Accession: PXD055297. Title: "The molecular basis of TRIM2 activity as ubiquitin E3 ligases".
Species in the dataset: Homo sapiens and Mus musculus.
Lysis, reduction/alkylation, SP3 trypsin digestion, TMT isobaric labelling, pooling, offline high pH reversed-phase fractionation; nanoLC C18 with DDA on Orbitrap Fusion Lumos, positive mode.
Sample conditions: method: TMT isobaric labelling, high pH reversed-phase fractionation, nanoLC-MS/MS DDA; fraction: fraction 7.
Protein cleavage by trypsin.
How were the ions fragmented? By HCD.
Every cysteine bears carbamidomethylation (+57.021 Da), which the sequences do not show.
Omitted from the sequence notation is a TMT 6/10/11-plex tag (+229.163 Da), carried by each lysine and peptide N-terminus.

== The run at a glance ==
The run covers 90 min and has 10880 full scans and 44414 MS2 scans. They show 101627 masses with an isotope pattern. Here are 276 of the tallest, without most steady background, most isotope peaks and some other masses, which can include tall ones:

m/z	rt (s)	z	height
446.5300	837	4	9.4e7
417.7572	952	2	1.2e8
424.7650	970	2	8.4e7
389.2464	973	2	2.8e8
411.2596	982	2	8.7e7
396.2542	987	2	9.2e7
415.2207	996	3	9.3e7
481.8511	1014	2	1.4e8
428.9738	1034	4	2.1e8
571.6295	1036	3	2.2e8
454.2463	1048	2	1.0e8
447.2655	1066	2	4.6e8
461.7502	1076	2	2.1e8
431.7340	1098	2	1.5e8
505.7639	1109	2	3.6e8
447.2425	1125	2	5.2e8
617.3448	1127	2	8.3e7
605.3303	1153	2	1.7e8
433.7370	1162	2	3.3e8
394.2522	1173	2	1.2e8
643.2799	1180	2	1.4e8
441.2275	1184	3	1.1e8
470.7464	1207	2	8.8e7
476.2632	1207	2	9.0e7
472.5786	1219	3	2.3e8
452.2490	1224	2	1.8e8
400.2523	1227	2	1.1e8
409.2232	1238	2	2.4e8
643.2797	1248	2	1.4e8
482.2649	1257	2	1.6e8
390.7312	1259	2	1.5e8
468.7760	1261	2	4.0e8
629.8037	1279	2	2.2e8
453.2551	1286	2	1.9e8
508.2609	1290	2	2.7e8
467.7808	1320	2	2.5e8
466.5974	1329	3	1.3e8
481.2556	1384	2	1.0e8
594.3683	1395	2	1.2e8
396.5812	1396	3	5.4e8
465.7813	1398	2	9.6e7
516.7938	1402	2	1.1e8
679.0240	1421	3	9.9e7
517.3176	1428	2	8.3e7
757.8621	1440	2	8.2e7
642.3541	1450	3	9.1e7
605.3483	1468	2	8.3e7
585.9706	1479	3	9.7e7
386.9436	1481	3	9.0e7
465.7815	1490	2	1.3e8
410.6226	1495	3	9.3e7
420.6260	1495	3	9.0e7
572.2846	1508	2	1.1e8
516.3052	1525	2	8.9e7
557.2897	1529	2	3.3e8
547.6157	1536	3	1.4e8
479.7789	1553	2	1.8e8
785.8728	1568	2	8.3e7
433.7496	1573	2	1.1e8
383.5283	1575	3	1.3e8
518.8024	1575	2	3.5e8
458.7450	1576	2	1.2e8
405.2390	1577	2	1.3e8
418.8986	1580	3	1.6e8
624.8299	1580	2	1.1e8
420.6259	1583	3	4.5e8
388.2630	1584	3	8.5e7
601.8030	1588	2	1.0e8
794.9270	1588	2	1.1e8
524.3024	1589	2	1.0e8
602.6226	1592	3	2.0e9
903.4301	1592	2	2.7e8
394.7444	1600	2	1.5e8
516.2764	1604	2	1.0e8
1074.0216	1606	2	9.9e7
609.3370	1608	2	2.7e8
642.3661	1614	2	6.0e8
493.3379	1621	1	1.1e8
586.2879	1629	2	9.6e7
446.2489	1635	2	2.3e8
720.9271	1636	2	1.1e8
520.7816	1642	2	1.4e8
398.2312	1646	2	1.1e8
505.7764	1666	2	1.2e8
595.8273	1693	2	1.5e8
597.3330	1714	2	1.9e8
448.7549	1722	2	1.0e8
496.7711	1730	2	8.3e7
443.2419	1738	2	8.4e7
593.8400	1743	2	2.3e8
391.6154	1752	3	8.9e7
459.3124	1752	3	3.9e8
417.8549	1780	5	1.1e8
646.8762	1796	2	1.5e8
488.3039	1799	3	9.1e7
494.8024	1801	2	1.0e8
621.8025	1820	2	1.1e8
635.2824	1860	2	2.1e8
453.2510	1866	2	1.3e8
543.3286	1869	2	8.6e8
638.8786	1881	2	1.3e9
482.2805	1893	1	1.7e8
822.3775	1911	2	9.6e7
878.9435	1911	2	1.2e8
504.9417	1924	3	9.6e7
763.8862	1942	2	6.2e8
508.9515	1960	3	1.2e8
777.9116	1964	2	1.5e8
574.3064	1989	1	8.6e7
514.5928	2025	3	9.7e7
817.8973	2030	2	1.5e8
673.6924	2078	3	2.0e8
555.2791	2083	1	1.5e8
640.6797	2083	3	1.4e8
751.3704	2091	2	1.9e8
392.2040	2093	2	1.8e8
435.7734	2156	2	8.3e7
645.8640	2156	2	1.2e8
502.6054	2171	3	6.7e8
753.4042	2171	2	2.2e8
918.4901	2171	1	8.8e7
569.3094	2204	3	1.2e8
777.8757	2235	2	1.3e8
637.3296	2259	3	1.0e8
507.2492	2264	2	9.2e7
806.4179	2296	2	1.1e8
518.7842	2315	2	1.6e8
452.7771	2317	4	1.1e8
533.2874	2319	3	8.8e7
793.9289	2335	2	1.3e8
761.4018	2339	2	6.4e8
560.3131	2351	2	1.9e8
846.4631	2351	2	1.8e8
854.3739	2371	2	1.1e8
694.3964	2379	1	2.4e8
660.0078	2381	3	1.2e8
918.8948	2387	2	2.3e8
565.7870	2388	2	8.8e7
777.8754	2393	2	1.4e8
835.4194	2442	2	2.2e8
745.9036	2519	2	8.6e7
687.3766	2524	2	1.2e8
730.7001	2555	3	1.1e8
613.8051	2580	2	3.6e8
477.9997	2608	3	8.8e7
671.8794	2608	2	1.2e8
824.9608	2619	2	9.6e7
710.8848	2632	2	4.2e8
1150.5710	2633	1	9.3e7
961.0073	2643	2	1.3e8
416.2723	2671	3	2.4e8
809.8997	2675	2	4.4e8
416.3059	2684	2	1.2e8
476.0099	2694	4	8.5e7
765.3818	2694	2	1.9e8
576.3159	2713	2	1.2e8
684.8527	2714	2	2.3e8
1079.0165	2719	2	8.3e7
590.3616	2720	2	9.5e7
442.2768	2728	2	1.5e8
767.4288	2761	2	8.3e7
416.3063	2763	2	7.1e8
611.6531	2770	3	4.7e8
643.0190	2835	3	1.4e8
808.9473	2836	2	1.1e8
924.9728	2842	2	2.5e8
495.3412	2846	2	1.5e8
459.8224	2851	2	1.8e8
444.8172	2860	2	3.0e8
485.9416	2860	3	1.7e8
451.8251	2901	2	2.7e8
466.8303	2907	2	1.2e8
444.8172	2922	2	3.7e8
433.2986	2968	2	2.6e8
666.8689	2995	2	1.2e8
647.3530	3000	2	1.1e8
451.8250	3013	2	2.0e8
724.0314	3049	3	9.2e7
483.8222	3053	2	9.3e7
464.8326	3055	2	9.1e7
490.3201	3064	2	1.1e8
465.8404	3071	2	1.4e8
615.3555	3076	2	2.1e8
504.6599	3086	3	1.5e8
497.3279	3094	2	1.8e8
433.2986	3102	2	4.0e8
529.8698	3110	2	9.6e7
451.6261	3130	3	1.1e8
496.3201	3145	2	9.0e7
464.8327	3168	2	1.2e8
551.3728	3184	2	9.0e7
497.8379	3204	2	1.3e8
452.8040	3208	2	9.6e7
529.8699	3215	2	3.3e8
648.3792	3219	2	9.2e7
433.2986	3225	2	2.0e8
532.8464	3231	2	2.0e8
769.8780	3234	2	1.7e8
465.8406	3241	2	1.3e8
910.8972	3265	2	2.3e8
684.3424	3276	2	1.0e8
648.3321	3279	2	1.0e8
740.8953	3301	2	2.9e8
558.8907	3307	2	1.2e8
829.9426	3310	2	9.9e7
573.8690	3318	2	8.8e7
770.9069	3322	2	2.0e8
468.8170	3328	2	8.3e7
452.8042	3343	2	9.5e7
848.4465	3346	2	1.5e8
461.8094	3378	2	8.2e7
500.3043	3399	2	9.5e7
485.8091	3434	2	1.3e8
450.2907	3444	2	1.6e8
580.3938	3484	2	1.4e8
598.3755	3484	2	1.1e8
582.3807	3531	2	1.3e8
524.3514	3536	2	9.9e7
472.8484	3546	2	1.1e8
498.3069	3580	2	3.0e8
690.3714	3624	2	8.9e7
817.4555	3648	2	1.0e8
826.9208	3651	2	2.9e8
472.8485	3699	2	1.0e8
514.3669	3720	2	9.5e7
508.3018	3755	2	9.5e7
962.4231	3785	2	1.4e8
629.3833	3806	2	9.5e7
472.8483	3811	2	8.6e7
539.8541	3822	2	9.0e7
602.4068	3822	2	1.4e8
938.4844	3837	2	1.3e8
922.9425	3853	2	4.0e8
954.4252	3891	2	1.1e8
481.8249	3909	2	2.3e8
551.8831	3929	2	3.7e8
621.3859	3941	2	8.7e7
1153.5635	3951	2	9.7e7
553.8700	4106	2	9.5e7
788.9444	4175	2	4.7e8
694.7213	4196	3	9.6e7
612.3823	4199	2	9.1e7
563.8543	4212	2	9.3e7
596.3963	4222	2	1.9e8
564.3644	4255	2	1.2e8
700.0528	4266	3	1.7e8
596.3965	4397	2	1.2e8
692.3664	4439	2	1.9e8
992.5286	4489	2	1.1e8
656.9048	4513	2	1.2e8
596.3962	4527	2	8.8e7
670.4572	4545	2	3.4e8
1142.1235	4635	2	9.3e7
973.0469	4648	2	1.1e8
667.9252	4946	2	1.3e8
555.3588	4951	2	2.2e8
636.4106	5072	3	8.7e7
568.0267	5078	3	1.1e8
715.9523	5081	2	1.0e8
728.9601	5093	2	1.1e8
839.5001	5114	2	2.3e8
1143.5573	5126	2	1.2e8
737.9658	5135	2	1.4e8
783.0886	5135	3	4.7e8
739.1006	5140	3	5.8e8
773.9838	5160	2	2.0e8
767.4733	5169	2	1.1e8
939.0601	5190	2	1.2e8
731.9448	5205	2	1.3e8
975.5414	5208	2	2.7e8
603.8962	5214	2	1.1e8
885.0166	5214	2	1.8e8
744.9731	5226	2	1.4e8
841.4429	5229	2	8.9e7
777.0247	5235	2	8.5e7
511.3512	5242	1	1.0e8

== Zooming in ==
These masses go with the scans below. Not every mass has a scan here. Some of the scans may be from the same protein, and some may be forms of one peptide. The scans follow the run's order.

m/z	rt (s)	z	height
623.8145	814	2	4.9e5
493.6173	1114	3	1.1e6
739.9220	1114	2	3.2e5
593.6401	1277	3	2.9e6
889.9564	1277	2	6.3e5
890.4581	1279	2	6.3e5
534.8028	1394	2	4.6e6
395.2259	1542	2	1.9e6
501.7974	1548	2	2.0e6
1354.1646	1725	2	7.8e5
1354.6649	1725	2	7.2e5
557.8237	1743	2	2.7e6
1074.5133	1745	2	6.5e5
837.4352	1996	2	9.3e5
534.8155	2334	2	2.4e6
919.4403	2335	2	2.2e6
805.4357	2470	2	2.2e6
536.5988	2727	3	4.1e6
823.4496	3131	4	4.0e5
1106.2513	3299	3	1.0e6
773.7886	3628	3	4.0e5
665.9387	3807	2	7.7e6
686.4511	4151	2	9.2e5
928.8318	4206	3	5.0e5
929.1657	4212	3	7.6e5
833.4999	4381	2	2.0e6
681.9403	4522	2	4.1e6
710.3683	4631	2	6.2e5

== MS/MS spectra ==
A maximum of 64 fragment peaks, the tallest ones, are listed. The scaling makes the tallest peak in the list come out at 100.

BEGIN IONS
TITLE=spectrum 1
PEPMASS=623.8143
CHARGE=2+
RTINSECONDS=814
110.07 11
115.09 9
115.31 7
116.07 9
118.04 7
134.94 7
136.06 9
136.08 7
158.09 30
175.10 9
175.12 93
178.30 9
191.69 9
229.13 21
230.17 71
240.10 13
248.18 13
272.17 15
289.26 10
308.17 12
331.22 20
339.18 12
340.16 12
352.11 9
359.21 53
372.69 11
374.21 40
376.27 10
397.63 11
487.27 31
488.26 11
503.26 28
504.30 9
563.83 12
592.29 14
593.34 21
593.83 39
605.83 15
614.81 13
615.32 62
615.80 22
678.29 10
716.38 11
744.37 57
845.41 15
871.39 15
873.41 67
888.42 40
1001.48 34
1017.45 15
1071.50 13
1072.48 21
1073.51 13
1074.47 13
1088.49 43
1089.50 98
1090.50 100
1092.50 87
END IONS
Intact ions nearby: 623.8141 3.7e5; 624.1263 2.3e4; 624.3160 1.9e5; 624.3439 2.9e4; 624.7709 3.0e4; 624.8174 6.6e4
Leading candidate: EQQEEQAR - confident
Source protein: Laminin subunit beta-1 (Lamb1, P02469)
Peaks accounted for: 158.09 [y1-NH3] | 175.12 [y1] | 229.13 [y2-NH3] | 230.17 [intact tag] | 331.22 [a1] | 359.21 [b1] | 374.21 [y3] | 487.27 [b2] | 503.26 [y4] | 614.81 [parent-H2O++] | 744.37 [b4] | 845.41 [a5] | 871.39 [y7-NH3] | 873.41 [b5] | 888.42 [y7] | 1001.48 [b6]

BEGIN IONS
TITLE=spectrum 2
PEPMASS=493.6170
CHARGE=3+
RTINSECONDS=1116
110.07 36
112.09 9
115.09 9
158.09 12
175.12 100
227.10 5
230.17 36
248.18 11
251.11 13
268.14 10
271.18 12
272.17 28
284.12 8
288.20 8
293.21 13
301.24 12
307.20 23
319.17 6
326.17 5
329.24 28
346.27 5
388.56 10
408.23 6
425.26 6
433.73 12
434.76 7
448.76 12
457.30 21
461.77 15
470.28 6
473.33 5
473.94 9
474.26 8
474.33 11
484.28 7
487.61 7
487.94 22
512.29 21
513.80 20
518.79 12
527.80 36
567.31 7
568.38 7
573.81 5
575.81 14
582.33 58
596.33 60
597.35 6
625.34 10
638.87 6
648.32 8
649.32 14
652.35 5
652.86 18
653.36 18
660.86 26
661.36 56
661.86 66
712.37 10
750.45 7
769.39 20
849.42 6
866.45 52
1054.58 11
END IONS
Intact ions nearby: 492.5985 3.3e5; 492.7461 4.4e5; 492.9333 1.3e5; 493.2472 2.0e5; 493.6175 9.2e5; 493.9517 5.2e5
Leading candidate: VQRPGEASHLR - confident
Source protein: Myotubularin-related protein 5 (Sbf1, Q6ZPE2)
Peaks accounted for: 110.07 [imm H] | 112.09 [imm R-NH3] | 158.09 [y1-NH3] | 175.12 [y1] | 230.17 [intact tag] | 271.18 [y2-NH3] | 284.12 [int. PGE] | 288.20 [y2] | 301.24 [a1] | 307.20 [b3++] | 329.24 [b1] | 408.23 [y3-NH3] | 425.26 [y3] | 433.73 [y8++] | 448.76 [b6++] | 457.30 [b2] | 484.28 [b7++] | 487.61 [parent-H2O+++] | 487.94 [parent-NH3+++] | 512.29 [y4] | 518.79 [b8-H2O++] | 527.80 [b8++] | 575.81 [y10++] | 596.33 [b9++] | 712.37 [y6] | 750.45 [b5-NH3] | 769.39 [y7] | 849.42 [y8-NH3] | 866.45 [y8] | 1054.58 [b8]

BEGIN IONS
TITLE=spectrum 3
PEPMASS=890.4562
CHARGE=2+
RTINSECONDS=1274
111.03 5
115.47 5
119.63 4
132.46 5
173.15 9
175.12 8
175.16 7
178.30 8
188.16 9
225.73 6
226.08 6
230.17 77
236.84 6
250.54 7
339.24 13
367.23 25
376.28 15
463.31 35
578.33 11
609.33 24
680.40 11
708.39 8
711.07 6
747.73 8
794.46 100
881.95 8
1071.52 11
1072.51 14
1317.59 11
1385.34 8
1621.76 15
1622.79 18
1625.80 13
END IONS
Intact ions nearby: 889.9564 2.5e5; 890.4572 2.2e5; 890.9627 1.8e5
Leading candidate: HQNVSYQDDSK at M+1 - fairly confident
Source protein: L-aminoadipate-semialdehyde dehydrogenase-phosphopantetheinyl transferase (Aasdhppt, Q9CQF6)
Peaks accounted for: 230.17 [intact tag] | 339.24 [a1] | 367.23 [b1] | 376.28 [y1] | 463.31 [y2] | 578.33 [y3] | 609.33 [b3] | 680.40 [a4] | 708.39 [b4] | 1071.52 [y7]

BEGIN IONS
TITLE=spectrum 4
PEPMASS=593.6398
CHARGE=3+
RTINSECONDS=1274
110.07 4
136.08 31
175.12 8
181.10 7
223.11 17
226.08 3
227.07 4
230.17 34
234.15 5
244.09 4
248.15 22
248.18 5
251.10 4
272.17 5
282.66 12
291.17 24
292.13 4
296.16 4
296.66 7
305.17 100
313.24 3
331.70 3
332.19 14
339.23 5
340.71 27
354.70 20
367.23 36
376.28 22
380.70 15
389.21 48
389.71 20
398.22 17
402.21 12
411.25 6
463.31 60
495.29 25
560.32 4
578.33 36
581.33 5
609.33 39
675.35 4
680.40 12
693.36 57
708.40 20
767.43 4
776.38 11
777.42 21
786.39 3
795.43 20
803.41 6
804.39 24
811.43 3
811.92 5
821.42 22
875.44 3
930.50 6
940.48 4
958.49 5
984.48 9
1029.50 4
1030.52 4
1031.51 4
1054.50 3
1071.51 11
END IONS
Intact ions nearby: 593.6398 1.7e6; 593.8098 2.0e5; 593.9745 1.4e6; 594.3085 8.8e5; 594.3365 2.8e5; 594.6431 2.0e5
Leading candidate: HQNVSYQDDSK - confident
Source protein: L-aminoadipate-semialdehyde dehydrogenase-phosphopantetheinyl transferase (Aasdhppt, Q9CQF6)
Peaks accounted for: 110.07 [imm H] | 136.08 [imm Y] | 223.11 [int. SY-CO] | 230.17 [intact tag] | 244.09 [int. QD] | 248.15 [b2++] | 251.10 [int. SY] | 292.13 [int. YQ] | 296.16 [b3-H2O++] | 296.66 [b3-NH3++] | 305.17 [b3++] | 339.23 [a1] | 354.70 [b4++] | 367.23 [b1] | 376.28 [y1] | 389.21 [b5-H2O++] | 398.22 [b5++] | 402.21 [y5-H2O++] | 463.31 [y2] | 495.29 [b2] | 578.33 [y3] | 581.33 [a3] | 609.33 [b3] | 675.35 [y4-H2O] | 680.40 [a4] | 693.36 [y4] | 708.40 [b4] | 767.43 [a5] | 777.42 [b5-H2O] | 795.43 [b5] | 803.41 [y5-H2O] | 804.39 [y5-NH3] | 821.42 [y5] | 930.50 [a6] | 940.48 [b6-H2O] | 958.49 [b6] | 984.48 [y6] | 1054.50 [y7-NH3] | 1071.51 [y7]

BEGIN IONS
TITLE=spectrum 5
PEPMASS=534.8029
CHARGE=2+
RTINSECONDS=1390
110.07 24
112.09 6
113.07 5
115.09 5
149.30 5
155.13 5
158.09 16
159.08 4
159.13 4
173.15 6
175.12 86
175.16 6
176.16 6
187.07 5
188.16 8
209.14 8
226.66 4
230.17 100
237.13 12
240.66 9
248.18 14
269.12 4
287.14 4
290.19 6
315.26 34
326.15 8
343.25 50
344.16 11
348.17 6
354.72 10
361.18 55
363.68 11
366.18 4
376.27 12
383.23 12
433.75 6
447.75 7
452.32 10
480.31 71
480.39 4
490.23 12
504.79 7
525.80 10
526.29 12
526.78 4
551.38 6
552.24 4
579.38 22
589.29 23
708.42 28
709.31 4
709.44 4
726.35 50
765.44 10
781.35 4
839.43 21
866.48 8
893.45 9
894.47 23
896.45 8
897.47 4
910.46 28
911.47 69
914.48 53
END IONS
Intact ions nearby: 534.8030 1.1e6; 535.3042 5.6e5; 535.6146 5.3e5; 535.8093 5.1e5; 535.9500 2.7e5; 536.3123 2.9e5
Leading candidate: LHVEGER - confident
Source protein: Laminin subunit beta-1 (Lamb1, P02469)
Peaks accounted for: 110.07 [imm H] | 112.09 [imm R-NH3] | 158.09 [y1-NH3] | 159.08 [int. EG-CO] | 175.12 [y1] | 187.07 [int. EG] | 209.14 [int. HV-CO] | 230.17 [intact tag] | 237.13 [int. HV] | 287.14 [y2-NH3] | 315.26 [a1] | 343.25 [b1] | 344.16 [y3-NH3] | 348.17 [int. HVE-H2O] | 354.72 [b4++] | 361.18 [y3] | 363.68 [y6++] | 366.18 [int. HVE] | 383.23 [b5++] | 447.75 [b6++] | 452.32 [a2] | 480.31 [b2] | 490.23 [y4] | 525.80 [parent-H2O++] | 526.29 [parent-NH3++] | 551.38 [a3] | 579.38 [b3] | 589.29 [y5] | 708.42 [b4] | 726.35 [y6] | 765.44 [b5]

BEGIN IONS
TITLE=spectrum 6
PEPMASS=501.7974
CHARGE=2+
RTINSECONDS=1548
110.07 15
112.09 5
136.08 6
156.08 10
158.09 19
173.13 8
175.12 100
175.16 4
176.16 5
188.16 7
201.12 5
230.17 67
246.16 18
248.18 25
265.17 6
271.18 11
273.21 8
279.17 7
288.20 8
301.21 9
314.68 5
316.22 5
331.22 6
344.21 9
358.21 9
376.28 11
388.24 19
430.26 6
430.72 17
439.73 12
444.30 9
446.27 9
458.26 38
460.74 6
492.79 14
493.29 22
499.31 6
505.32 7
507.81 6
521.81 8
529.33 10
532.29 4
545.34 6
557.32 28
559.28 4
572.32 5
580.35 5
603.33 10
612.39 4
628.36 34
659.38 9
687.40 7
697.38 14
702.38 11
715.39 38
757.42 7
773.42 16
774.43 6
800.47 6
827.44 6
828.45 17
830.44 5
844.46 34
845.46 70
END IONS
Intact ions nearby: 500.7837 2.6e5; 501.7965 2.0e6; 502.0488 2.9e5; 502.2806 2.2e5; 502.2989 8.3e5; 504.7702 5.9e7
Leading candidate: NNVASLR - confident
Source protein: Slit homolog 2 protein (Slit2, Q9R1B9)
Peaks accounted for: 112.09 [imm R-NH3] | 158.09 [y1-NH3] | 173.13 [int. SL-CO] | 175.12 [y1] | 201.12 [int. SL] | 230.17 [intact tag] | 271.18 [y2-NH3] | 288.20 [y2] | 316.22 [a1] | 344.21 [b1] | 358.21 [y3-NH3] | 430.26 [a2] | 446.27 [y4] | 458.26 [b2] | 492.79 [parent-H2O++] | 493.29 [parent-NH3++] | 529.33 [a3] | 545.34 [y5] | 557.32 [b3] | 628.36 [b4] | 659.38 [y6] | 687.40 [a5] | 697.38 [b5-H2O] | 715.39 [b5]

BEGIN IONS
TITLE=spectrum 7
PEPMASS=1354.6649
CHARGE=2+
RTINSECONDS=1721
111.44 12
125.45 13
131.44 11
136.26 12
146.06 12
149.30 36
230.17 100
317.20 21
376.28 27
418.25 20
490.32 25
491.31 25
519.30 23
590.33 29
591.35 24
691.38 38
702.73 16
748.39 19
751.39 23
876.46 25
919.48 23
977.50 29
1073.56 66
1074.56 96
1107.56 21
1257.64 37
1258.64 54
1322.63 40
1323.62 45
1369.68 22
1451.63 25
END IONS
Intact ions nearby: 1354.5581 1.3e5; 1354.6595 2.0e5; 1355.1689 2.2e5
Leading candidate: STTATGQTETDQPSPGPACTNK at M+1 - confident
Source protein: SUMO1/sentrin specific peptidase 7 (Senp7, Q9CQN9)
Peaks accounted for: 230.17 [intact tag] | 317.20 [b1] | 376.28 [y1] | 418.25 [b2] | 490.32 [y2] | 519.30 [b3] | 590.33 [b4] | 691.38 [b5] | 751.39 [y4] | 876.46 [b7] | 919.48 [y6] | 977.50 [b8] | 1073.56 [y8] | 1074.56 [y8 isotope] | 1257.64 [y10] | 1258.64 [y10 isotope] | 1322.63 [b11]

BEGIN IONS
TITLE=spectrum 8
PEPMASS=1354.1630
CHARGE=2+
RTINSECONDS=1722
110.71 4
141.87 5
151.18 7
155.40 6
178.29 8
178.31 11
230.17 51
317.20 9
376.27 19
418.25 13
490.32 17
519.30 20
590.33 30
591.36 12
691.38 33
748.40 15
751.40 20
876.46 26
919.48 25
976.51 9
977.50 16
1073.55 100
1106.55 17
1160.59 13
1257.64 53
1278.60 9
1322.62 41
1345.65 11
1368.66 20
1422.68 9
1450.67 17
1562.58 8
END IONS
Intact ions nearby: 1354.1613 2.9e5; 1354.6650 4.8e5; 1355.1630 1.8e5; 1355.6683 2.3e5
Leading candidate: STTATGQTETDQPSPGPACTNK - confident
Source protein: SUMO1/sentrin specific peptidase 7 (Senp7, Q9CQN9)
Peaks accounted for: 230.17 [intact tag] | 317.20 [b1] | 376.27 [y1] | 418.25 [b2] | 490.32 [y2] | 519.30 [b3] | 590.33 [b4] | 591.36 [y3] | 691.38 [b5] | 748.40 [b6] | 751.40 [y4] | 876.46 [b7] | 919.48 [y6] | 976.51 [y7] | 977.50 [b8] | 1073.55 [y8] | 1106.55 [b9] | 1160.59 [y9] | 1257.64 [y10] | 1322.62 [b11] | 1345.65 [parent-NH3++] | 1368.66 [y11-NH3] | 1422.68 [a12] | 1450.67 [b12]

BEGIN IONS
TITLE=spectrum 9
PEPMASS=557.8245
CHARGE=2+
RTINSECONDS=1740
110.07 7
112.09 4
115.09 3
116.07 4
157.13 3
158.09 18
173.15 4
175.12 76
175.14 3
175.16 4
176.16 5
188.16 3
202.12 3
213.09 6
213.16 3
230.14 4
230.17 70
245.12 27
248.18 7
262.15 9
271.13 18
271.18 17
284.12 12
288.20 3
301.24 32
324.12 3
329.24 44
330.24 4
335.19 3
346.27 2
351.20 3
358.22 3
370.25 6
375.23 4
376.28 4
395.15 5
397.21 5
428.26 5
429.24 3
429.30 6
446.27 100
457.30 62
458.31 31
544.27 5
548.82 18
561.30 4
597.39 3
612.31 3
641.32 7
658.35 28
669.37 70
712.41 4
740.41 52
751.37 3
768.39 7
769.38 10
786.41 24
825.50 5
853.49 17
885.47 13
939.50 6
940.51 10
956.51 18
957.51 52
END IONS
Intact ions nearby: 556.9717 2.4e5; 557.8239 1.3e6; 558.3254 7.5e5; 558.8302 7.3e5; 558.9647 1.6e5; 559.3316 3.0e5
Leading candidate: VQPDAISR - confident
Source protein: Myotubularin-related protein 5 (Sbf1, Q6ZPE2)
Peaks accounted for: 112.09 [imm R-NH3] | 158.09 [y1-NH3] | 175.12 [y1] | 213.09 [int. PD] | 230.17 [intact tag] | 245.12 [y2-NH3] | 262.15 [y2] | 284.12 [int. PDA] | 301.24 [a1] | 329.24 [b1] | 375.23 [y3] | 397.21 [int. PDAI] | 428.26 [y4-H2O] | 429.24 [y4-NH3] | 429.30 [a2] | 446.27 [y4] | 457.30 [b2] | 544.27 [y5-NH3] | 548.82 [parent-H2O++] | 561.30 [y5] | 641.32 [y6-NH3] | 658.35 [y6] | 669.37 [b4] | 712.41 [a5] | 740.41 [b5] | 768.39 [y7-H2O] | 769.38 [y7-NH3] | 786.41 [y7] | 825.50 [a6] | 853.49 [b6]

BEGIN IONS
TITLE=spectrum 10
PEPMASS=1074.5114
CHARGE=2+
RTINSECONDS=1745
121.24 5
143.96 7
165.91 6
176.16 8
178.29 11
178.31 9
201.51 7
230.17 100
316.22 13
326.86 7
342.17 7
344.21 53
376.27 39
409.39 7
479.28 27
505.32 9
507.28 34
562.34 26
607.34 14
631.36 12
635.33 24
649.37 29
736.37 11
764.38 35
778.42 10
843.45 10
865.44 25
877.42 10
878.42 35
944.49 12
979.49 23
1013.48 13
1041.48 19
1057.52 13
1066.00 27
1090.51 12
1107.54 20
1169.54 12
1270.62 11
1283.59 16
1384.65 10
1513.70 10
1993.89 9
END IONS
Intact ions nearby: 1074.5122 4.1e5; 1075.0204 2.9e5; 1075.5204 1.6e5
Leading candidate: NYQQ[Deamidated]NYQNSESGEK - confident
Source protein: Y-box-binding protein 1 (Ybx1, P62960)
Peaks accounted for: 230.17 [intact tag] | 316.22 [a1] | 344.21 [b1] | 376.27 [y1] | 479.28 [a2] | 505.32 [y2] | 507.28 [b2] | 562.34 [y3] | 607.34 [a3] | 631.36 [y4-H2O] | 635.33 [b3] | 649.37 [y4] | 764.38 [b4] | 778.42 [y5] | 865.44 [y6] | 878.42 [b5] | 979.49 [y7] | 1013.48 [a6] | 1041.48 [b6] | 1066.00 [parent-NH3++] | 1090.51 [y8-NH3] | 1107.54 [y8] | 1169.54 [b7] | 1270.62 [y9] | 1283.59 [b8] | 1384.65 [y10] | 1513.70 [y11]

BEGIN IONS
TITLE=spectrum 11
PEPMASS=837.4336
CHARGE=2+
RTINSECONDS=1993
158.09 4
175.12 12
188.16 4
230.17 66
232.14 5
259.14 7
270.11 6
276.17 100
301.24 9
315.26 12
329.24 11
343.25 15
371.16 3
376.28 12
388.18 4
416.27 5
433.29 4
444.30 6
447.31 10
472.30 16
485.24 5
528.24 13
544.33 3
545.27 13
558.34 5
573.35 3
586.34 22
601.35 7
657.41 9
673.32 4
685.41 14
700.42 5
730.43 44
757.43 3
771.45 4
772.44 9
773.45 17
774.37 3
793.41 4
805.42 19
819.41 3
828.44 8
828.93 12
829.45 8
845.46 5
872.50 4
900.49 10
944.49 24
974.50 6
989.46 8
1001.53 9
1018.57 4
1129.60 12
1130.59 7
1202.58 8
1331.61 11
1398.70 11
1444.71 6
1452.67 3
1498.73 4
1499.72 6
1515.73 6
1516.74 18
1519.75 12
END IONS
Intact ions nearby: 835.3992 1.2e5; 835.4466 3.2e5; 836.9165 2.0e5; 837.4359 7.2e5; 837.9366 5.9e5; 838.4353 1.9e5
Leading candidate: LENVSQTQPGDTR - confident
Source protein: Protein SLX4IP (Slx4ip, Q9D7Y9)
Peaks accounted for: 158.09 [y1-NH3] | 175.12 [y1] | 230.17 [intact tag] | 259.14 [y2-NH3] | 270.11 [int. PGD] | 276.17 [y2] | 315.26 [a1] | 343.25 [b1] | 444.30 [a2] | 472.30 [b2] | 528.24 [y5-NH3] | 545.27 [y5] | 558.34 [a3] | 586.34 [b3] | 657.41 [a4] | 685.41 [b4] | 772.44 [b5] | 774.37 [y7] | 828.93 [parent-NH3++] | 872.50 [a6] | 900.49 [b6] | 989.46 [y9] | 1129.60 [b8] | 1202.58 [y11] | 1331.61 [y12] | 1398.70 [b11]
Probably co-isolated: VSQGVEDGPEAK/2 at m/z 837.46, with 376.28 [y1] | 416.27 [b2] | 447.31 [y2] | 544.33 [b3] | 601.35 [b4] | 700.42 [b5] | 730.43 [y5] | 845.46 [y6] | 944.49 [b7] | 974.50 [y7] | 1130.59 [y9]

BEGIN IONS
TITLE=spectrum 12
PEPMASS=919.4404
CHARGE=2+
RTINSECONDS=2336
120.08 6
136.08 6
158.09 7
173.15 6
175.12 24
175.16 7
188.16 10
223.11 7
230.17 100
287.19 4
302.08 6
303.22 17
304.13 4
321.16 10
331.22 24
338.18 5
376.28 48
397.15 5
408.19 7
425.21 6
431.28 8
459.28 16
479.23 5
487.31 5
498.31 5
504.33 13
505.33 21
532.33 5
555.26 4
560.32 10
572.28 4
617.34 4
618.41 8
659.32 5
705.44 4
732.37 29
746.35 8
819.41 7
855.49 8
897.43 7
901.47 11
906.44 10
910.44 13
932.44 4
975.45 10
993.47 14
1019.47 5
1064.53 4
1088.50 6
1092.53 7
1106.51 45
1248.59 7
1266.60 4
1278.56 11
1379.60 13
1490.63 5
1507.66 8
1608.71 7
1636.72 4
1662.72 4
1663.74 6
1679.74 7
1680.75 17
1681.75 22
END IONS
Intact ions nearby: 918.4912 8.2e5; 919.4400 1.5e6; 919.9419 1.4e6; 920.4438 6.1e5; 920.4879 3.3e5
Leading candidate: TQTGDSSSVSSFSYR - confident
Source protein: GRIP1-associated protein 1 (Gripap1, Q8VD04)
Peaks accounted for: 120.08 [imm F] | 136.08 [imm Y] | 158.09 [y1-NH3] | 175.12 [y1] | 230.17 [intact tag] | 303.22 [a1] | 321.16 [y2-NH3] | 331.22 [b1] | 338.18 [y2] | 408.19 [y3-NH3] | 425.21 [y3] | 431.28 [a2] | 459.28 [b2] | 532.33 [a3] | 555.26 [y4-NH3] | 560.32 [b3] | 572.28 [y4] | 617.34 [b4] | 659.32 [y5] | 732.37 [b5] | 746.35 [y6] | 819.41 [b6] | 906.44 [b7] | 910.44 [parent-H2O++] | 932.44 [y8] | 975.45 [b8-H2O] | 993.47 [b8] | 1019.47 [y9] | 1088.50 [y10-H2O] | 1092.53 [b9] | 1106.51 [y10] | 1248.59 [b11-H2O] | 1266.60 [b11] | 1278.56 [y12] | 1379.60 [y13] | 1490.63 [y14-NH3] | 1507.66 [y14]

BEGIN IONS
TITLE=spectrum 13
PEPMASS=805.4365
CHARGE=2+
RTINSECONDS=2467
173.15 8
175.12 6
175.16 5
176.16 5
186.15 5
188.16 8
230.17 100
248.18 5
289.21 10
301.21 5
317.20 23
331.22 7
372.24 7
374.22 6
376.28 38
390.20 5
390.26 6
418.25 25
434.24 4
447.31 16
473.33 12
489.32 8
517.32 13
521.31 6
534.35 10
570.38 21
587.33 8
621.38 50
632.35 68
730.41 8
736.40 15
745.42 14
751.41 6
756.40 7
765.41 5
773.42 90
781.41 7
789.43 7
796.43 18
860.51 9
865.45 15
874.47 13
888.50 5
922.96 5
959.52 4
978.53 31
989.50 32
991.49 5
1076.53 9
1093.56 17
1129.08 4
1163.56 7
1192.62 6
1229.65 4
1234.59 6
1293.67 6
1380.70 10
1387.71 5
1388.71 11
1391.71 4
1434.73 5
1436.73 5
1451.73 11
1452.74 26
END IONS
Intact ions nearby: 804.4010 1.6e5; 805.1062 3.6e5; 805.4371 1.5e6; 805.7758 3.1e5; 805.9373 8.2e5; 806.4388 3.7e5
Leading candidate: STVDLEDSSAK - confident
Source protein: Biorientation of chromosomes in cell division protein 1-like 1 (Bod1l, E9Q6J5)
Peaks accounted for: 230.17 [intact tag] | 289.21 [a1] | 317.20 [b1] | 376.28 [y1] | 390.26 [a2] | 418.25 [b2] | 447.31 [y2] | 489.32 [a3] | 517.32 [b3] | 534.35 [y3] | 621.38 [y4] | 632.35 [b4] | 736.40 [y5] | 745.42 [b5] | 796.43 [parent-H2O++] | 865.45 [y6] | 874.47 [b6] | 978.53 [y7] | 989.50 [b7] | 1076.53 [b8] | 1093.56 [y8] | 1163.56 [b9] | 1192.62 [y9] | 1234.59 [b10] | 1293.67 [y10]

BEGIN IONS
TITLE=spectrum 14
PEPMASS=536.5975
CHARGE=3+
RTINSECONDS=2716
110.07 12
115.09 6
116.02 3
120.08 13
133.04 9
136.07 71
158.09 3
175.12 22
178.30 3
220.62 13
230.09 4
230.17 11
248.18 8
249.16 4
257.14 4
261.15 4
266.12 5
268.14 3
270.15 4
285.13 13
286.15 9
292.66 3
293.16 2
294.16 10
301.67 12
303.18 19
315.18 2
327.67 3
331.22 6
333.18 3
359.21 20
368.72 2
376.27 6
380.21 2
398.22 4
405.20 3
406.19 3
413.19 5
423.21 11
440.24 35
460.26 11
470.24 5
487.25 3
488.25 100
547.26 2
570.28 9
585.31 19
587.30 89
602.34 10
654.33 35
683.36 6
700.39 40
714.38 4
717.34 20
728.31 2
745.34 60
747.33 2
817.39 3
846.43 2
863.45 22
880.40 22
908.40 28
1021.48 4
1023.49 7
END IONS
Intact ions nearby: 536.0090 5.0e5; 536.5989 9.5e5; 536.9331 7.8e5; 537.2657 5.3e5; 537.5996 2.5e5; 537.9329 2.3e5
Leading candidate: EEPCYIFHQR - confident
Source protein: Large ribosomal subunit protein mL37 (Mrpl37, Q921S7)
Peaks accounted for: 110.07 [imm H] | 120.08 [imm F] | 133.04 [imm C(cam)] | 136.07 [imm Y] | 158.09 [y1-NH3] | 175.12 [y1] | 220.62 [y3++] | 230.17 [intact tag] | 257.14 [int. FH-CO] | 266.12 [int. HQ] | 285.13 [int. FH] | 286.15 [y2-NH3] | 294.16 [y4++] | 303.18 [y2] | 331.22 [a1] | 359.21 [b1] | 398.22 [int. IFH] | 413.19 [int. FHQ] | 423.21 [y3-NH3] | 440.24 [y3] | 460.26 [a2] | 470.24 [b2-H2O] | 488.25 [b2] | 570.28 [y4-NH3] | 585.31 [b3] | 587.30 [y4] | 683.36 [y5-NH3] | 700.39 [y5] | 717.34 [b9++] | 745.34 [b4] | 846.43 [y6-NH3] | 863.45 [y6] | 880.40 [a5] | 908.40 [b5] | 1021.48 [b6] | 1023.49 [y7]

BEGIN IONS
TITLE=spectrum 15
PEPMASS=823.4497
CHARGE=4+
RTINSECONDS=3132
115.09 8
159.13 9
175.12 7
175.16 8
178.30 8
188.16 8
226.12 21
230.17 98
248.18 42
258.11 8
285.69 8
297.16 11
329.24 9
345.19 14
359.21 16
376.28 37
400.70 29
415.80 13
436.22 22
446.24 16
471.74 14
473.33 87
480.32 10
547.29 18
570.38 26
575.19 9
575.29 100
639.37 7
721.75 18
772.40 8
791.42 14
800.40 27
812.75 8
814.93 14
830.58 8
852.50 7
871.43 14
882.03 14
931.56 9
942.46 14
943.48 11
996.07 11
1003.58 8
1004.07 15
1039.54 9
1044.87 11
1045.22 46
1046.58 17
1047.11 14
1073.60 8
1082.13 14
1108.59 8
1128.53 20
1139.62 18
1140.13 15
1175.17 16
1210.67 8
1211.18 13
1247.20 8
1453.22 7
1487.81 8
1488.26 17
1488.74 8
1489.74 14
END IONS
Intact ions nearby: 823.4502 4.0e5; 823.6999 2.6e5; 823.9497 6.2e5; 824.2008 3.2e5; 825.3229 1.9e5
Leading candidate: ESEPQAAADATEVKESTEEKPK - confident
Source protein: Brain acid soluble protein 1 (Basp1, Q91XV3)
Peaks accounted for: 226.12 [int. PQ] | 230.17 [intact tag] | 258.11 [int. AAD] | 297.16 [int. PQA] | 359.21 [b1] | 376.28 [y1] | 415.80 [y3++] | 446.24 [b2] | 473.33 [y2] | 480.32 [y4++] | 547.29 [a3] | 575.29 [b3] | 721.75 [y13+++] | 772.40 [a5] | 800.40 [b5] | 830.58 [y3] | 871.43 [b6] | 882.03 [y9++] | 931.56 [y10++] | 942.46 [b7] | 1073.60 [y13-NH3++] | 1082.13 [y13++] | 1128.53 [b9] | 1175.17 [y15++] | 1210.67 [y16++] | 1211.18 [y16++ isotope]

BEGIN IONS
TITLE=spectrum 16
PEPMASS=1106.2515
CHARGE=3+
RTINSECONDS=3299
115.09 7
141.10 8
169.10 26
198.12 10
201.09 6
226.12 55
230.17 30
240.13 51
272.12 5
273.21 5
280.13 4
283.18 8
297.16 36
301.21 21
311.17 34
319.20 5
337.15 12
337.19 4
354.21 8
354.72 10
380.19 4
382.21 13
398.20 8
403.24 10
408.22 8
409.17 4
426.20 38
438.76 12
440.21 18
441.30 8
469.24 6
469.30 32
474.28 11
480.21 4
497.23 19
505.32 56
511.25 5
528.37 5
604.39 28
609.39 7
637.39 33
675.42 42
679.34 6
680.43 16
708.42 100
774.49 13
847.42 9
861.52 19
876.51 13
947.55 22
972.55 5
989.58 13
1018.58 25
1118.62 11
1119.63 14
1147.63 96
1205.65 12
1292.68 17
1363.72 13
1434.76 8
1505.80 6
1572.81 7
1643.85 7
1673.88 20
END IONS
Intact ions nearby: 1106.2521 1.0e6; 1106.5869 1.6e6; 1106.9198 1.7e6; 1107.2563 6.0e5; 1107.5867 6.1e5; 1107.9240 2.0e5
Leading candidate: APAPAAPAAAEPQAEAPAAAASSEQSVAVKE - confident
Source protein: Brain acid soluble protein 1 (Basp1, Q91XV3)
Peaks accounted for: 141.10 [int. PA-CO] | 169.10 [int. PA] | 198.12 [int. PQ-CO] | 201.09 [int. AE] | 226.12 [int. PQ] | 230.17 [intact tag] | 240.13 [int. APA] | 272.12 [int. AAE] | 273.21 [a1] | 297.16 [int. PQA] | 301.21 [b1] | 311.17 [int. APAA] | 337.19 [int. PAPA] | 382.21 [int. PAAAA] | 408.22 [int. PAPAA] | 426.20 [int. AEPQ] | 440.21 [int. PAAAE] | 441.30 [a3] | 469.24 [int. PAAAAS] | 469.30 [b3] | 497.23 [int. PQAEA] | 505.32 [y2] | 528.37 [int. AVK] | 604.39 [y3] | 609.39 [a5] | 637.39 [b5] | 675.42 [y4] | 680.43 [a6] | 708.42 [b6] | 774.49 [y5] | 861.52 [y6] | 876.51 [b8] | 947.55 [b9] | 972.55 [y7-NH3] | 989.58 [y7] | 1018.58 [b10] | 1118.62 [y8] | 1119.63 [a11] | 1147.63 [b11] | 1205.65 [y9] | 1292.68 [y10] | 1363.72 [y11] | 1434.76 [y12] | 1505.80 [y13] | 1572.81 [b15] | 1643.85 [b16] | 1673.88 [y15]

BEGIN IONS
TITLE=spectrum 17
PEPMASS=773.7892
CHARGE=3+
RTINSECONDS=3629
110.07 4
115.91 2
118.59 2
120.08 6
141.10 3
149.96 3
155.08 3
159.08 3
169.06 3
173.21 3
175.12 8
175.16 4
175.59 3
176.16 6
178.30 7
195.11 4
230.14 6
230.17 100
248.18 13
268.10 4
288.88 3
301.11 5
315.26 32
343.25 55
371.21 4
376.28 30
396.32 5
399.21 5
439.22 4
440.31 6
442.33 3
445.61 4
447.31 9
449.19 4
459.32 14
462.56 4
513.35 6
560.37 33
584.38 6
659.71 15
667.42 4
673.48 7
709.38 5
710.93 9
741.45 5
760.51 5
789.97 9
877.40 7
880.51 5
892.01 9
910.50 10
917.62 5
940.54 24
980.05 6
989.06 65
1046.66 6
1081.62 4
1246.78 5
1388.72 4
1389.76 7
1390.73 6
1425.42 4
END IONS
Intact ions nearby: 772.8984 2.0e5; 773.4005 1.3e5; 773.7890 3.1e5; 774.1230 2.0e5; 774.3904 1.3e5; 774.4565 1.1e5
Leading candidate: LPPGFSASSTVEKPSK - confident
Source protein: Nuclear pore complex protein Nup155 (Nup155, Q99P88)
Peaks accounted for: 120.08 [imm F] | 155.08 [int. PG] | 195.11 [int. PP] | 230.17 [intact tag] | 315.26 [a1] | 343.25 [b1] | 376.28 [y1] | 440.31 [b2] | 459.32 [y4++] | 560.37 [y3] | 659.71 [y15+++] | 667.42 [y8++] | 710.93 [y9++] | 741.45 [b5] | 789.97 [y11++] | 880.51 [b13++] | 892.01 [y13++] | 917.62 [y4] | 940.54 [y14++] | 980.05 [y15-H2O++] | 989.06 [y15++] | 1046.66 [y5] | 1246.78 [y7]

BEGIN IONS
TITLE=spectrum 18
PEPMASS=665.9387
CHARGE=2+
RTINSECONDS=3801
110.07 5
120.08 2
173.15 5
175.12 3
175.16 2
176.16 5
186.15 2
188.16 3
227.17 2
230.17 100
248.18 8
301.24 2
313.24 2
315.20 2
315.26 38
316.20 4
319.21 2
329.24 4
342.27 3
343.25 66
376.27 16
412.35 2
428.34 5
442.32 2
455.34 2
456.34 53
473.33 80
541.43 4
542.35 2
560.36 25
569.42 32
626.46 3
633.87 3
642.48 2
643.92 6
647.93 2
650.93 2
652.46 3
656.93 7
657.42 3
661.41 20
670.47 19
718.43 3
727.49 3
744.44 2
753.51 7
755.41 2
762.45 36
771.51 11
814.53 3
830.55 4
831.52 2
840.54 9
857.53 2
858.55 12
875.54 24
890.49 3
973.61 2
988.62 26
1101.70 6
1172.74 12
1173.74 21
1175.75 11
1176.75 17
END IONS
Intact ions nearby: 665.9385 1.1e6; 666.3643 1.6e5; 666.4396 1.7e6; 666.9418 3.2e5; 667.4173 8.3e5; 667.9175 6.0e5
Leading candidate: LLLTTSPK - leaning or LLLTTPSK - doubtful
Peaks accounted for (best match): 227.17 [int. LL] | 230.17 [intact tag] | 315.26 [a1] | 343.25 [b1] | 376.27 [y1] | 428.34 [a2] | 456.34 [b2] | 473.33 [y2] | 541.43 [a3] | 542.35 [y3-H2O] | 560.36 [y3] | 569.42 [b3] | 642.48 [a4] | 652.46 [b4-H2O] | 656.93 [parent-H2O++] | 657.42 [parent-NH3++] | 661.41 [y4] | 670.47 [b4] | 744.44 [y5-H2O] | 753.51 [b5-H2O] | 762.45 [y5] | 771.51 [b5] | 840.54 [b6-H2O] | 857.53 [y6-H2O] | 858.55 [b6] | 875.54 [y6] | 988.62 [y7]

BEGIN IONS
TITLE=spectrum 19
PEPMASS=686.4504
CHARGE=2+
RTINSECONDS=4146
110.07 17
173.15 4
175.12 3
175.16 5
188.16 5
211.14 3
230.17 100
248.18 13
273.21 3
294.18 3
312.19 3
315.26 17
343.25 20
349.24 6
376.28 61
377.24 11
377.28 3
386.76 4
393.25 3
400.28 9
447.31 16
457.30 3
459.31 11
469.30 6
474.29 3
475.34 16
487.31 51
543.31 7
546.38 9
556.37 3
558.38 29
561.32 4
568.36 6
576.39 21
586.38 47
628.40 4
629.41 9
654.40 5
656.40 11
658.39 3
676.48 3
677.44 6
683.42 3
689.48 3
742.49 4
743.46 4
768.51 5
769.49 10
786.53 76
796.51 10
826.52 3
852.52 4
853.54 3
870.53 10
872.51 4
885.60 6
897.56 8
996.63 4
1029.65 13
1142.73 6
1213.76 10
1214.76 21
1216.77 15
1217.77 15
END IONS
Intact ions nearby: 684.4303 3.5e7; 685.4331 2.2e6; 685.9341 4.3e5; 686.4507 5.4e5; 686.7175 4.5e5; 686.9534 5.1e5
Leading candidate: LGSVPLTVK - confident
Source protein: TRPM8 channel-associated factor 1 (Tcaf1, Q8BNE1)
Peaks accounted for: 211.14 [int. PL] | 230.17 [intact tag] | 294.18 [int. PLT-H2O] | 312.19 [int. PLT] | 315.26 [a1] | 343.25 [b1] | 376.28 [y1] | 400.28 [b2] | 459.31 [a3] | 469.30 [b3-H2O] | 475.34 [y2] | 487.31 [b3] | 558.38 [y3-H2O] | 568.36 [b4-H2O] | 576.39 [y3] | 586.38 [b4] | 677.44 [parent-H2O++] | 683.42 [b5] | 689.48 [y4] | 768.51 [y5-H2O] | 786.53 [y5] | 796.51 [b6] | 885.60 [y6] | 897.56 [b7] | 996.63 [b8] | 1029.65 [y8]

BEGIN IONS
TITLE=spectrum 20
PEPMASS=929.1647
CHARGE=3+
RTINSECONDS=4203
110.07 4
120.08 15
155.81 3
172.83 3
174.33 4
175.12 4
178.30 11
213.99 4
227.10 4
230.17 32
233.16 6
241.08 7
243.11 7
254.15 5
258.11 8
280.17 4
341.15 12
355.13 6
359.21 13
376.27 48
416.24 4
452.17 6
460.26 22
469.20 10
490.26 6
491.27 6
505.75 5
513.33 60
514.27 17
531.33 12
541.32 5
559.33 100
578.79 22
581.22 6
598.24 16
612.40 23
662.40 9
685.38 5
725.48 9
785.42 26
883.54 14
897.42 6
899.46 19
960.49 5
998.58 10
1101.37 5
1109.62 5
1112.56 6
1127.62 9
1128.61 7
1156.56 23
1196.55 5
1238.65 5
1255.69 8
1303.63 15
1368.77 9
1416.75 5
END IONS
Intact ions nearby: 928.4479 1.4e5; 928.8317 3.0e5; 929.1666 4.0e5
Leading candidate: ETVPENQEFILQEDGTLVHK at M+1 - confident
Source protein: Polypeptide N-acetylgalactosaminyltransferase 12 (Galnt12, Q8BGT9)
Peaks accounted for: 110.07 [imm H] | 120.08 [imm F] | 227.10 [int. PE] | 230.17 [intact tag] | 243.11 [int. NQ] | 258.11 [int. QE] | 341.15 [int. PEN] | 359.21 [b1] | 376.27 [y1] | 460.26 [b2] | 469.20 [int. PENQ] | 513.33 [y2] | 531.33 [a3] | 541.32 [b3-H2O] | 559.33 [b3] | 598.24 [int. PENQE] | 612.40 [y3] | 725.48 [y4] | 785.42 [b5] | 883.54 [y6] | 899.46 [b6] | 998.58 [y7] | 1109.62 [y8-H2O] | 1127.62 [y8] | 1156.56 [b8] | 1238.65 [y9-NH3] | 1303.63 [b9] | 1368.77 [y10]

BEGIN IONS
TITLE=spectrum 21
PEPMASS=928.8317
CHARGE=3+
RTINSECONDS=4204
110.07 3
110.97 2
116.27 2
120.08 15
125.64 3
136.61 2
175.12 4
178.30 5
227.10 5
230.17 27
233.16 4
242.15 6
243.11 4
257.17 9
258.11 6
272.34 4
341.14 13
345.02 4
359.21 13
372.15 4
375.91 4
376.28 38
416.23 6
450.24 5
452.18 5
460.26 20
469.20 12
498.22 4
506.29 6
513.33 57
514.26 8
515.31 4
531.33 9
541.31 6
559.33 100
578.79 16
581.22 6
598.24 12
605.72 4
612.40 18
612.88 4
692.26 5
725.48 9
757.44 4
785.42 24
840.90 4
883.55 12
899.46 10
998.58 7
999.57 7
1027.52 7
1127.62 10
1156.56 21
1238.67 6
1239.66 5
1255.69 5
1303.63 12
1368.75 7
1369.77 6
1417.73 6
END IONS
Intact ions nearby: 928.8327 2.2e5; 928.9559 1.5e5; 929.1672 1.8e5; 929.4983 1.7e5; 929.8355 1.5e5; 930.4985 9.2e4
Leading candidate: ETVPENQEFILQEDGTLVHK - confident
Source protein: Polypeptide N-acetylgalactosaminyltransferase 12 (Galnt12, Q8BGT9)
Peaks accounted for: 110.07 [imm H] | 120.08 [imm F] | 227.10 [int. PE] | 230.17 [intact tag] | 242.15 [int. LQ] | 243.11 [int. NQ] | 257.17 [y2++] | 258.11 [int. QE] | 341.14 [int. PEN] | 359.21 [b1] | 372.15 [int. ENQ] | 376.28 [y1] | 460.26 [b2] | 469.20 [int. PENQ] | 513.33 [y2] | 531.33 [a3] | 541.31 [b3-H2O] | 559.33 [b3] | 598.24 [int. PENQE] | 612.40 [y3] | 725.48 [y4] | 785.42 [b5] | 883.55 [y6] | 899.46 [b6] | 998.58 [y7] | 1027.52 [b7] | 1127.62 [y8] | 1156.56 [b8] | 1255.69 [y9] | 1303.63 [b9] | 1368.75 [y10]

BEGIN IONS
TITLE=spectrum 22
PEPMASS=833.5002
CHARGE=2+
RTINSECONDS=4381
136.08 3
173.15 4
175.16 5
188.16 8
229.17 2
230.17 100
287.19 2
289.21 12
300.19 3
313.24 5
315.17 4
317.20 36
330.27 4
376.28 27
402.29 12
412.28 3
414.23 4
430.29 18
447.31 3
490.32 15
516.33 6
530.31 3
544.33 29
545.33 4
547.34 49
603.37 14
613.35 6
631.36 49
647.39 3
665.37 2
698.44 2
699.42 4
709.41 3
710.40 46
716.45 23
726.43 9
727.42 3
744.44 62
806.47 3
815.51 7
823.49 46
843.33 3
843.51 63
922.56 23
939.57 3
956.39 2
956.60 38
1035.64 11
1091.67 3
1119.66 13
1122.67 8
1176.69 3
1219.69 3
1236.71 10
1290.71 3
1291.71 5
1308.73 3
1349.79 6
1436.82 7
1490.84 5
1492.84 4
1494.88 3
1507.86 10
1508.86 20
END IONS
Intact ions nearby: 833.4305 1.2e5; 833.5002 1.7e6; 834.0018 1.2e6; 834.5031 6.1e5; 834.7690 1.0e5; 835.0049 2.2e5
Leading candidate: SLNSLVLYGNK - confident
Source protein: Slit homolog 2 protein (Slit2, Q9R1B9) (or a close relative)
Peaks accounted for: 136.08 [imm Y] | 230.17 [intact tag] | 289.21 [a1] | 300.19 [int. SLV] | 315.17 [int. LNS] | 317.20 [b1] | 376.28 [y1] | 402.29 [a2] | 412.28 [b2-H2O] | 414.23 [int. NSLV] | 430.29 [b2] | 490.32 [y2] | 516.33 [a3] | 530.31 [y3-NH3] | 544.33 [b3] | 547.34 [y3] | 603.37 [a4] | 613.35 [b4-H2O] | 631.36 [b4] | 710.40 [y4] | 716.45 [a5] | 726.43 [b5-H2O] | 727.42 [b5-NH3] | 744.44 [b5] | 806.47 [y5-NH3] | 815.51 [a6] | 823.49 [y5] | 843.51 [b6] | 922.56 [y6] | 939.57 [b7-NH3] | 956.60 [b7] | 1035.64 [y7] | 1091.67 [a8] | 1119.66 [b8] | 1122.67 [y8] | 1176.69 [b9] | 1219.69 [y9-NH3] | 1236.71 [y9] | 1290.71 [b10] | 1349.79 [y10]

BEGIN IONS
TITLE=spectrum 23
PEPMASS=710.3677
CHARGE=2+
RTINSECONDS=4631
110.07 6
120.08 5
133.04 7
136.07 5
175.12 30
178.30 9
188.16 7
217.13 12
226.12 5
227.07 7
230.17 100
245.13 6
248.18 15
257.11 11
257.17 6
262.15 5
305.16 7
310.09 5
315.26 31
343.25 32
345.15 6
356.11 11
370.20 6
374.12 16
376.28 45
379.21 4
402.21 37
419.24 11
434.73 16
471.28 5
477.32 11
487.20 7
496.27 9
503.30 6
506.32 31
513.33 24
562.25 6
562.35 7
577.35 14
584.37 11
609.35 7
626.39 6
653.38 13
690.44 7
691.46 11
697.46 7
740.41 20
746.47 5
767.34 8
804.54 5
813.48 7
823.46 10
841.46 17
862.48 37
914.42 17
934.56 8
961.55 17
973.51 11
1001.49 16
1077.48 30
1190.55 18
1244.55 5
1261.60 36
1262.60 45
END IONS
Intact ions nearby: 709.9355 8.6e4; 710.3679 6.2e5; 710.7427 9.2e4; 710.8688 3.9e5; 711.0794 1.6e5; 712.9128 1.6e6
Leading candidate: LYFSTCPFR - confident
Source protein: Nuclear pore complex protein Nup155 (Nup155, Q99P88)
Peaks accounted for: 120.08 [imm F] | 133.04 [imm C(cam)] | 136.07 [imm Y] | 175.12 [y1] | 230.17 [intact tag] | 305.16 [y2-NH3] | 315.26 [a1] | 343.25 [b1] | 402.21 [y3-NH3] | 419.24 [y3] | 506.32 [b2] | 562.25 [y4-NH3] | 653.38 [b3] | 740.41 [b4] | 767.34 [y6] | 823.46 [b5-H2O] | 841.46 [b5] | 914.42 [y7] | 1001.49 [b6] | 1077.48 [y8]

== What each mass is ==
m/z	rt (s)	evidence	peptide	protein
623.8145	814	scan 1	EQQEEQAR	Lamb1
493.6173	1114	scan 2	VQRPGEASHLR	Sbf1
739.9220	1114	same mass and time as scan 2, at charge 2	VQRPGEASHLR	Sbf1
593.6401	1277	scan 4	HQNVSYQDDSK	Aasdhppt
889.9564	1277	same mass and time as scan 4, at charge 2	HQNVSYQDDSK	Aasdhppt
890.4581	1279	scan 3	HQNVSYQDDSK at M+1	Aasdhppt
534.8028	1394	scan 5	LHVEGER	Lamb1
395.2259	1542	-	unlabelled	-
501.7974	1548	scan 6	NNVASLR	Slit2
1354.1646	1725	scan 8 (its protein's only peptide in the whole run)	STTATGQTETDQPSPGPACTNK	Senp7 (rests on one peptide)
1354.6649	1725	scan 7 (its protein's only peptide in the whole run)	STTATGQTETDQPSPGPACTNK at M+1	Senp7 (rests on one peptide)
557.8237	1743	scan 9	VQPDAISR	Sbf1
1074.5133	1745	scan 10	NYQQ[Deamidated]NYQNSESGEK	Ybx1
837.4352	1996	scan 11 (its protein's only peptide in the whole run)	LENVSQTQPGDTR	Slx4ip (rests on one peptide)
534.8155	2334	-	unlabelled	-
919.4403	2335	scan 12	TQTGDSSSVSSFSYR	Gripap1
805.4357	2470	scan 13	STVDLEDSSAK	Bod1l
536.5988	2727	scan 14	EEPCYIFHQR	Mrpl37
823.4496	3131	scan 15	ESEPQAAADATEVKESTEEKPK	Basp1
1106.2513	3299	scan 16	APAPAAPAAAEPQAEAPAAAASSEQSVAVKE	Basp1
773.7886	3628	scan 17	LPPGFSASSTVEKPSK	Nup155
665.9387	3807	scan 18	LLLTTSPK (uncertain)	-
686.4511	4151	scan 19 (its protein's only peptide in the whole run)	LGSVPLTVK	Tcaf1 (rests on one peptide)
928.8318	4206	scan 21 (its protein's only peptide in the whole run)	ETVPENQEFILQEDGTLVHK	Galnt12 (rests on one peptide)
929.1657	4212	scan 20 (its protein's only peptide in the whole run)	ETVPENQEFILQEDGTLVHK at M+1	Galnt12 (rests on one peptide)
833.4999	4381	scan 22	SLNSLVLYGNK	Slit2 (or a close relative)
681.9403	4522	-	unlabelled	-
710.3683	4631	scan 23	LYFSTCPFR	Nup155

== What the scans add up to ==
- Scans 1 and 5: 2 peptides of Laminin subunit beta-1 (Lamb1, P02469). These scans cover residues 430-436 and 1369-1376 of its 1786 residues.
- Scans 2 and 9: 2 peptides of Myotubularin-related protein 5 (Sbf1, Q6ZPE2). These scans cover residues 489-499 and 1645-1652 of its 1867 residues.
- Scans 6 and 22: 2 peptides of Slit homolog 2 protein (Slit2, Q9R1B9). These scans cover residues 349-359 and 1280-1286 of its 1521 residues. 1 of the peptides could also come from a close relative.
- Scans 15 and 16: 2 peptides of Brain acid soluble protein 1 (Basp1, Q91XV3). These scans cover residues 39-60 and 196-226 of its 226 residues.
- Scans 17 and 23: 2 peptides of Nuclear pore complex protein Nup155 (Nup155, Q99P88). These scans cover residues 368-376 and 392-407 of its 1391 residues.